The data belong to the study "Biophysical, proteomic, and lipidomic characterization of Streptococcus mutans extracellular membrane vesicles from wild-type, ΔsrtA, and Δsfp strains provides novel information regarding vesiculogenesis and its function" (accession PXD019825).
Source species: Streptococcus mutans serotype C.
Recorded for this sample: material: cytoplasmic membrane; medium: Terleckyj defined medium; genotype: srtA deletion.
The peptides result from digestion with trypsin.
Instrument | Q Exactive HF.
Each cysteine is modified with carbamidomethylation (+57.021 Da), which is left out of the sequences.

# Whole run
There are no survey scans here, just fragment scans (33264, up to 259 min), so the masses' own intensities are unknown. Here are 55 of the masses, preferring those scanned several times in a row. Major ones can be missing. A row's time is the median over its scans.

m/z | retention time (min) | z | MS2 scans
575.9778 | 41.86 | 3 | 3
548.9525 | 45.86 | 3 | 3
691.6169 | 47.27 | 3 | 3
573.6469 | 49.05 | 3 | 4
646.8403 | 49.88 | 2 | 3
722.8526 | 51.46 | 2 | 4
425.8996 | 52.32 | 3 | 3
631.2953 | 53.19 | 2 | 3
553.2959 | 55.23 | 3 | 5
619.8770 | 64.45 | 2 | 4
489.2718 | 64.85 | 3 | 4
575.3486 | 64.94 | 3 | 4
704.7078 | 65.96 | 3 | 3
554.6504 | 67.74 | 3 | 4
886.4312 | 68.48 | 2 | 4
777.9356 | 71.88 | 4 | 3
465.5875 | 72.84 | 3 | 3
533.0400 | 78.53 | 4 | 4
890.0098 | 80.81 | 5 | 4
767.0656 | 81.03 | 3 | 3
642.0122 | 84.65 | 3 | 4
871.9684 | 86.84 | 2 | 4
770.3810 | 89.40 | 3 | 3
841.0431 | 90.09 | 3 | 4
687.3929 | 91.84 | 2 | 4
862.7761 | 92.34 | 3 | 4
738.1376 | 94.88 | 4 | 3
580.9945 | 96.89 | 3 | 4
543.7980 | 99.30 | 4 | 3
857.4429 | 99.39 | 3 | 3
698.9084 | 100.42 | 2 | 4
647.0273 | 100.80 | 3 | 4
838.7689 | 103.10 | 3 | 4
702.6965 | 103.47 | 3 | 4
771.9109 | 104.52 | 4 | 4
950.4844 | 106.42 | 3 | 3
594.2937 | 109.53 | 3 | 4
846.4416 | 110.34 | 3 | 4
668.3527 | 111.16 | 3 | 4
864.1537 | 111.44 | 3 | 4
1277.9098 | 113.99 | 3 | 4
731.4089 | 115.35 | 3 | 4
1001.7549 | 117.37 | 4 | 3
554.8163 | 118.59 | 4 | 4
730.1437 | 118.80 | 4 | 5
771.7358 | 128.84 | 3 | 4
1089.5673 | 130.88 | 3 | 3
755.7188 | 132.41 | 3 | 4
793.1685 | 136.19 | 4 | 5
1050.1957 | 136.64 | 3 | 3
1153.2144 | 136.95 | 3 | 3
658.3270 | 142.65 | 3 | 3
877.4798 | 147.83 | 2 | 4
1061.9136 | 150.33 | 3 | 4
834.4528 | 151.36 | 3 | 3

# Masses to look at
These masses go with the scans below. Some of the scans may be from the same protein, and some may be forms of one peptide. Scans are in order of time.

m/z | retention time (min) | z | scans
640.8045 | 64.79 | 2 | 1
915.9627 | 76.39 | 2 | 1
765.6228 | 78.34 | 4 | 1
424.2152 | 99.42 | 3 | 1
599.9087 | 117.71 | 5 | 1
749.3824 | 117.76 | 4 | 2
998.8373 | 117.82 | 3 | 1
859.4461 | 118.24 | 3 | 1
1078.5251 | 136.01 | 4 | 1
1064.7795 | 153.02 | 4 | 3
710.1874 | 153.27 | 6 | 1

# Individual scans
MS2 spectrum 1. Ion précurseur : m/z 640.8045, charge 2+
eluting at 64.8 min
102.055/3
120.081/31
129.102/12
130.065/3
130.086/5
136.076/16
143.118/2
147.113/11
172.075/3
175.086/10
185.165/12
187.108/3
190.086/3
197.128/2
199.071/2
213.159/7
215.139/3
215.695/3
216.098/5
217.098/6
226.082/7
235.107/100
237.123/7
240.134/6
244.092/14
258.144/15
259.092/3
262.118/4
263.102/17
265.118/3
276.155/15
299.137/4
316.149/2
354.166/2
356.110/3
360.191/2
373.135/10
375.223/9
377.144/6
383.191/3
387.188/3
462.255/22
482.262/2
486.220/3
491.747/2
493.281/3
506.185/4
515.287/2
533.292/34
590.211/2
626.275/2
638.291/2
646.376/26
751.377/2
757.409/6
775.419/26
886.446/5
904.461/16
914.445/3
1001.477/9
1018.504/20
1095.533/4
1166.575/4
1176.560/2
Potential peptides: {"DFNEEIASVEK": 0.99}
Protein: Septation ring formation regulator EzrA (ezrA, Q8DTQ3)
Annotation:
235.107 a2
533.292 y5
120.081 imm(F)
775.419 y7
646.376 y6
462.255 y4
1018.504 y9
263.102 b2
904.461 y8
258.144 y2-H2O
276.155 y2
244.092 internal NE
129.102 y1-H2O
147.113 y1
373.135 internal NEE
375.223 y3
1001.477 y9-NH3
226.082 internal NE-H2O
757.409 y7-H2O
377.144 b3
130.086 y1-NH3
216.098 internal NE-CO
886.446 y8-H2O
506.185 b4
262.118 internal FN
387.188 internal ASVE
187.108 internal SV
486.220 internal NEEI
102.055 imm(E)
259.092 internal EE
316.149 internal SVE

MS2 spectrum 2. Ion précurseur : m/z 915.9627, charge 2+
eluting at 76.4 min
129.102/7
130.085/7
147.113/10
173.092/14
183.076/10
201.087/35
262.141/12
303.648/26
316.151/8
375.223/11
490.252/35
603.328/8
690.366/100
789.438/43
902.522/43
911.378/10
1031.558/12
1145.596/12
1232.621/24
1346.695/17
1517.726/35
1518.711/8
Potential peptides: {"EAIGNNSNELVSLDLDK": 0.90}
Protein: Septation ring formation regulator EzrA (ezrA, Q8DTQ3)
Annotation:
690.366 y6
902.522 y8
789.438 y7
1517.726 y14
201.087 b2
490.252 y4
1232.621 y11
1346.695 y12
173.092 a2
1145.596 y10
262.141 y2
1031.558 y9
375.223 y3
147.113 y1
183.076 b2-H2O
911.378 b9-H2O
316.151 internal SLD
603.328 y5
130.085 y1-NH3
129.102 y1-H2O

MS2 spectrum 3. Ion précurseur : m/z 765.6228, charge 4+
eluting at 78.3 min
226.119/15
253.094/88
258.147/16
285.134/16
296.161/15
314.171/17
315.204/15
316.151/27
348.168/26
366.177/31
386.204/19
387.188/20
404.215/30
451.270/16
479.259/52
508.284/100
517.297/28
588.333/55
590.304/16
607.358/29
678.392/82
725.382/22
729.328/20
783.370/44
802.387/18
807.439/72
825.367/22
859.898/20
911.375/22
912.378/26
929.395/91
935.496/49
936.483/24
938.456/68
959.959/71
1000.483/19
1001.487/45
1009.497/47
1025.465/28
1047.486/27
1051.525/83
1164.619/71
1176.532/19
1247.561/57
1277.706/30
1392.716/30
Potential peptides: {"EAIGNNSNELVSLDLDKAESENEAIQEK": 0.90}
Protein: Septation ring formation regulator EzrA (ezrA, Q8DTQ3)
Annotation:
929.395 b9
959.959 y17²⁺
1247.561 y11
588.333 y5
1009.497 y18²⁺
404.215 y3
517.297 y4
1025.465 b10-NH3
316.151 internal SLD
1047.486 y9
912.378 b9-NH3
911.375 b9-H2O
859.898 y15²⁺
387.188 y3-NH3
1000.483 y18-H2O²⁺
1176.532 y10
386.204 y3-H2O
802.387 y14²⁺
314.171 b3
258.147 y2-H2O
296.161 b3-H2O

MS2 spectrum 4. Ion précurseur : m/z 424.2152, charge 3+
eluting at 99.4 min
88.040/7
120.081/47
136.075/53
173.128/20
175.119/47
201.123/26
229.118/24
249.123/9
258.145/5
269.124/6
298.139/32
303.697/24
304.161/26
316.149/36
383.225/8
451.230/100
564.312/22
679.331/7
Potential peptides: {"IDSLYDIFER": 0.99}
Protein: Septation ring formation regulator EzrA (ezrA, Q8DTQ3)
Annotation:
451.230 y3
136.075 imm(Y)
175.119 y1
120.081 imm(F)
316.149 b3
298.139 b3-H2O
304.161 y2
201.123 a2
229.118 b2
564.312 y4
88.040 imm(D)

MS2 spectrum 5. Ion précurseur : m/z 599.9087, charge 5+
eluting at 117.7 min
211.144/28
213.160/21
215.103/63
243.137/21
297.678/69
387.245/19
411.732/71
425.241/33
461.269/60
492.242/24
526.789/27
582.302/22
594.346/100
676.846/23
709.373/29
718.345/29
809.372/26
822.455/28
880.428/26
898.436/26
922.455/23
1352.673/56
Potential peptides: {"DVLPIIENFDTQEKPFSVLEDKFDR with an M+1 precursor": 0.55}
Protein: Septation ring formation regulator EzrA (ezrA, Q8DTQ3), if the peptide is right
Annotation:
215.103 b2
1352.673 y11
425.241 b4
809.372 y6
676.846 y11²⁺
922.455 y7

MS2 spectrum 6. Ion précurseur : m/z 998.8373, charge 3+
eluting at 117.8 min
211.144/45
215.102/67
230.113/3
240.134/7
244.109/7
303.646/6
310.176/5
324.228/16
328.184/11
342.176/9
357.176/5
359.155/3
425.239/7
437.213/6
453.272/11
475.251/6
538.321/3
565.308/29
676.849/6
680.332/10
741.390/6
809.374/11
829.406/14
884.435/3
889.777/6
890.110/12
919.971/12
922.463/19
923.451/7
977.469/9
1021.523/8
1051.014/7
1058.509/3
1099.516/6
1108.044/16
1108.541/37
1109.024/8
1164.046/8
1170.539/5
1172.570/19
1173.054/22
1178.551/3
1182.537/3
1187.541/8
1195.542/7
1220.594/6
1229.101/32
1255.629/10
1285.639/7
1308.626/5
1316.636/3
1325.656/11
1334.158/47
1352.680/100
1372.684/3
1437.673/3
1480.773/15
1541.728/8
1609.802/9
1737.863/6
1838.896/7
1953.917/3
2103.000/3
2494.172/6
Potential peptides: {"DVLPIIENFDTQEKPFSVLEDKFDR": 0.99}
Protein: Septation ring formation regulator EzrA (ezrA, Q8DTQ3)
Annotation:
1352.680 y11
215.102 b2
1334.158 y22²⁺
211.144 internal LP
1108.541 y18²⁺ iso1
1229.101 y20²⁺
565.308 y4
922.463 y7
1172.570 y19²⁺
324.228 internal LPI
1108.044 y18²⁺
1480.773 y12
890.110 y22³⁺ iso1
919.971 y15²⁺
453.272 internal PIIE
1325.656 y22-NH3²⁺
328.184 b3
809.374 y6
680.332 y5
1255.629 y10
977.469 y16²⁺
1609.802 y13
1021.523 y8
1164.046 y19-NH3²⁺
1838.896 y15
425.239 b4
1051.014 y17²⁺
1285.639 y21²⁺
889.777 y22³⁺
1737.863 y14
1220.594 y20-NH3²⁺
1099.516 y18-NH3²⁺
437.213 y3
676.849 y11²⁺
357.176 internal IEN
310.176 b3-H2O
1953.917 y16
538.321 b5
230.113 internal TQ
359.155 internal TQE

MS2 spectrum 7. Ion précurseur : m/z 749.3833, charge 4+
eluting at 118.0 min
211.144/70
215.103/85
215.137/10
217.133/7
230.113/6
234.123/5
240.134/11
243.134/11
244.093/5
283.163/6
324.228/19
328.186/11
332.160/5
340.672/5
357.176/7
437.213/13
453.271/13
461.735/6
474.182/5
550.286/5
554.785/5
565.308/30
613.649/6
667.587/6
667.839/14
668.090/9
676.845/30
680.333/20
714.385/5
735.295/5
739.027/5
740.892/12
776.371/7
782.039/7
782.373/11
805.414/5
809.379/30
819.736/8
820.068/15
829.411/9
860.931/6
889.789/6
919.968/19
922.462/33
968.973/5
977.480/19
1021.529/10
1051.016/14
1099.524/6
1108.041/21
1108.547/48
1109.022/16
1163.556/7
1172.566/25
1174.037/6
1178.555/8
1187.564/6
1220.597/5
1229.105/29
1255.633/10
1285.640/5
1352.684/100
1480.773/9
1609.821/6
Same neutral mass as scan 6, at another charge and at about the same time. Recurring here: scan 6's y15²⁺, y16²⁺, y17²⁺, y18²⁺, y19²⁺, y20²⁺, y21²⁺ and y22³⁺.
Potential peptides: {"DVLPIIENFDTQEKPFSVLEDKFDR": 0.99}
Protein: Septation ring formation regulator EzrA (ezrA, Q8DTQ3)
Annotation:
1352.684 y11
215.103 b2
211.144 internal LP
1108.547 y18²⁺ iso1
922.462 y7
565.308 y4
809.379 y6
676.845 y11²⁺
1229.105 y20²⁺
1172.566 y19²⁺
1108.041 y18²⁺
680.333 y5
919.968 y15²⁺
324.228 internal LPI
977.480 y16²⁺
820.068 y20³⁺ iso1
1051.016 y17²⁺
667.839 y11-H2O²⁺
437.213 y3
453.271 internal PIIE
740.892 y12²⁺
243.134 internal IE
328.186 b3
782.373 y19³⁺ iso1
1021.529 y8
215.137 internal IE-CO
1255.633 y10
1480.773 y12
819.736 y20³⁺
357.176 internal IEN
1163.556 y19-H2O²⁺
782.039 y19³⁺
1609.821 y13
230.113 internal TQ
889.789 y22³⁺
667.587 y22⁴⁺
461.735 y7²⁺
860.931 y14-NH3²⁺
613.649 y15³⁺
1099.524 y18-NH3²⁺
244.093 internal EN
1285.640 y21²⁺
805.414 y13²⁺
474.182 internal DTQE
554.785 y9²⁺
1220.597 y20-NH3²⁺
739.027 y18³⁺
968.973 y16-NH3²⁺
340.672 y5²⁺
332.160 y5-NH3²⁺
714.385 internal PIIENF

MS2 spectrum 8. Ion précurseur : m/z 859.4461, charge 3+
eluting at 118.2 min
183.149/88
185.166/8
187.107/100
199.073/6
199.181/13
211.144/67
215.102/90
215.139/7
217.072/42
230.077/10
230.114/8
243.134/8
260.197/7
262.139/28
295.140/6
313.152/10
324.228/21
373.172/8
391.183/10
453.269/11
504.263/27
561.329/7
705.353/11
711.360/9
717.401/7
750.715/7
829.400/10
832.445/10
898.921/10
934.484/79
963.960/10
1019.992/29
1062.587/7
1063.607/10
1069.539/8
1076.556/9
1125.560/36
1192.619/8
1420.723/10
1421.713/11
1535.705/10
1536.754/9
Relative to scan 6, this peptide measures about 418.17 Da lighter. The peaks in common include scan 6's b2. Moved by the same mass, divided by the ion's charge: that scan's y12 to 1062.587 (y9 here), y15 to 1420.723 (y12 here), y20²⁺ to 1019.992 (y17²⁺ here), y21²⁺ to 1076.556 (y18²⁺ here).
Potential peptides: {"DVLPIIENFDTQEKPFSVLEDK": 0.90}
Protein: Septation ring formation regulator EzrA (ezrA, Q8DTQ3)
Annotation:
187.107 a2
215.102 b2
183.149 internal LP-CO
934.484 y8
211.144 internal LP
1019.992 y17²⁺
262.139 y2
504.263 y4
324.228 internal LPI
453.269 internal PIIE
898.921 y15²⁺
1420.723 y12
391.183 y3
1076.556 y18²⁺
373.172 y3-H2O
243.134 internal IE
230.114 internal TQ
1062.587 y9
215.139 internal IE-CO

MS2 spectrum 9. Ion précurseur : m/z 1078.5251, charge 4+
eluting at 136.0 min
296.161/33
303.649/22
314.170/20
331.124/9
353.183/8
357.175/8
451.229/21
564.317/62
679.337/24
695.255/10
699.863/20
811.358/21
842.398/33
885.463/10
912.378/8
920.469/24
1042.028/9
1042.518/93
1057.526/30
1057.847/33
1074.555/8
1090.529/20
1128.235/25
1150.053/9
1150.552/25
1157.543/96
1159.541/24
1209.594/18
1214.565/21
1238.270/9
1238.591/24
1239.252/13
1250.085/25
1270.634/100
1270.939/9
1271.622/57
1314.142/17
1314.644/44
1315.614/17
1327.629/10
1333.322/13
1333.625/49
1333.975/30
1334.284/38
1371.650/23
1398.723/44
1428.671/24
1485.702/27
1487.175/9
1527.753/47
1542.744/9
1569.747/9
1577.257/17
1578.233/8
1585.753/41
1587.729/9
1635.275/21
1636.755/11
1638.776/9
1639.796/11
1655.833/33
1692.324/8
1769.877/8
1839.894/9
Against scan 3, the neutral mass is about 1251.61 Da heavier. Recurring here: that scan's b3. Moved by the same mass, divided by the ion's charge: scan 3's y3 to 1655.833 (y13 here), y15²⁺ to 1485.702 (y25²⁺ here), y17²⁺ to 1585.753 (y27²⁺ here).
Potential peptides: {"EAIGNNSNELVSLDLDKAESENEAIQEKIDSLYDIFER": 0.99}
Protein: Septation ring formation regulator EzrA (ezrA, Q8DTQ3)
Annotation:
1270.634 y10
1157.543 y9
1042.518 y8
564.317 y4
1527.753 y12
1314.644 y22²⁺ iso1
1398.723 y11
1585.753 y27²⁺
1655.833 y13
842.398 y6
296.161 b3-H2O
1057.526 y27³⁺
1485.702 y25²⁺
1128.235 y29³⁺
1250.085 y21²⁺
920.469 y15²⁺
679.337 y5
1371.650 y23²⁺
451.229 y3
1214.565 y20²⁺
1635.275 b30²⁺
1090.529 b30³⁺
314.170 b3
699.863 y11²⁺
1314.142 y22²⁺
1577.257 y27-NH3²⁺
1333.322 y35³⁺
331.124 internal SNE
1238.270 y32³⁺
1150.053 y19²⁺
1042.028 y17²⁺
1569.747 b15
1638.776 y13-NH3
357.175 internal NEL
353.183 b4-H2O
912.378 b9-NH3

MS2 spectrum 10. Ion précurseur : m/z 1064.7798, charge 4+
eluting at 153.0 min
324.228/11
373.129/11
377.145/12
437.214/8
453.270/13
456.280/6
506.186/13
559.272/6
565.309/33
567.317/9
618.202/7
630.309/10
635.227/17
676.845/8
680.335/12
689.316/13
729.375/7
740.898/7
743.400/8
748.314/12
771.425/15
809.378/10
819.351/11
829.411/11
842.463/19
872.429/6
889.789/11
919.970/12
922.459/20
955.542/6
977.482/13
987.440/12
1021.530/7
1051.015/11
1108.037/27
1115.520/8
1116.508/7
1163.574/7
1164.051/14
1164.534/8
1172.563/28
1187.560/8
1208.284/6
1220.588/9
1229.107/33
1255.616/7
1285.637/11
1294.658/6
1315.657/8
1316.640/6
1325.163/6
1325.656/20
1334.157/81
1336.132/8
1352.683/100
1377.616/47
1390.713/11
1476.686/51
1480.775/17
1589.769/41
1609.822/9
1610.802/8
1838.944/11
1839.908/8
Relative to scan 7, the neutral mass is about 1261.59 Da heavier. The peaks in common include that scan's y15²⁺, y16²⁺, y17²⁺, y18²⁺, y19²⁺, y20²⁺, y21²⁺ and y22³⁺. Shifted by that mass: scan 7's b2 to 1476.686 (b13 here), b3 to 1589.769 (b14 here).
Potential peptides: {"DFNEEIASVEKDVLPIIENFDTQEKPFSVLEDKFDR": 0.99}
Protein: Septation ring formation regulator EzrA (ezrA, Q8DTQ3)
Annotation:
1352.683 y11
1334.157 y22²⁺
1476.686 b13
1377.616 b12
1589.769 b14
565.309 y4
1229.107 y20²⁺
1172.563 y19²⁺
1108.037 y18²⁺
1325.656 y22-NH3²⁺
922.459 y7
635.227 b5
1480.775 y12
1164.051 y19-NH3²⁺
453.270 internal PIIE
977.482 y16²⁺
689.316 b12²⁺
506.186 b4
680.335 y5
919.970 y15²⁺
987.440 b9-H2O
748.314 b6
377.145 b3
889.789 y22³⁺
1051.015 y17²⁺
819.351 b7
1285.637 y21²⁺
324.228 internal LPI
1390.713 y23²⁺
1838.944 y15
809.378 y6
567.317 internal PIIEN
1609.822 y13
1220.588 y20-NH3²⁺
676.845 y11²⁺
437.214 y3
1021.530 y8
618.202 b5-NH3
740.898 y12²⁺
456.280 internal KDVL
1325.163 y22-H2O²⁺

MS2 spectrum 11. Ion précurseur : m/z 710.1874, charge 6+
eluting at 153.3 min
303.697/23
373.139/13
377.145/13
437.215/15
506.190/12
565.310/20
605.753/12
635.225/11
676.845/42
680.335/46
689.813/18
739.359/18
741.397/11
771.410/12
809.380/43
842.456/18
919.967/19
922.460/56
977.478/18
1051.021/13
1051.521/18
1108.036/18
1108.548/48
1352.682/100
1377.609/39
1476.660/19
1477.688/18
The same neutral mass as scan 10, in a different charge state and at about the same time. The peaks in common include scan 10's y6, y7, y11, y11²⁺, y15²⁺, y16²⁺, y17²⁺ and y18²⁺.
Potential peptides: {"DFNEEIASVEKDVLPIIENFDTQEKPFSVLEDKFDR": 0.90}
Protein: Septation ring formation regulator EzrA (ezrA, Q8DTQ3)
Annotation:
1352.682 y11
922.460 y7
1108.548 y9
680.335 y5
809.380 y6
676.845 y11²⁺
1377.609 b12
565.310 y4
919.967 y15²⁺
1051.521 y17²⁺ iso1
977.478 y16²⁺
1108.036 y18²⁺
437.215 y3
377.145 b3
1051.021 y17²⁺
506.190 b4
635.225 b5

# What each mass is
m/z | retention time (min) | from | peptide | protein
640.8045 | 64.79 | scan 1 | DFNEEIASVEK | ezrA
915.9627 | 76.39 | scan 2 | EAIGNNSNELVSLDLDK | ezrA
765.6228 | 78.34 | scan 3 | EAIGNNSNELVSLDLDKAESENEAIQEK | ezrA
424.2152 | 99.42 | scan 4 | IDSLYDIFER | ezrA
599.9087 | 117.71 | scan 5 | DVLPIIENFDTQEKPFSVLEDKFDR with an M+1 precursor (uncertain) | ezrA, if the peptide is right
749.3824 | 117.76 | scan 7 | DVLPIIENFDTQEKPFSVLEDKFDR | ezrA
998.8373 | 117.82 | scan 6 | DVLPIIENFDTQEKPFSVLEDKFDR | ezrA
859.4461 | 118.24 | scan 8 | DVLPIIENFDTQEKPFSVLEDK | ezrA
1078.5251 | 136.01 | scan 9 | EAIGNNSNELVSLDLDKAESENEAIQEKIDSLYDIFER | ezrA
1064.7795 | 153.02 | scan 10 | DFNEEIASVEKDVLPIIENFDTQEKPFSVLEDKFDR | ezrA
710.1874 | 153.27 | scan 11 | DFNEEIASVEKDVLPIIENFDTQEKPFSVLEDKFDR | ezrA

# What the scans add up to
- Scans 1, 2, 3, 4, 6, 7, 8, 9, 10 and 11: 8 peptides of Septation ring formation regulator EzrA (ezrA, Q8DTQ3). These scans cover residues 266-303 and 355-390 of its 574 residues. Scan 5 may belong here too.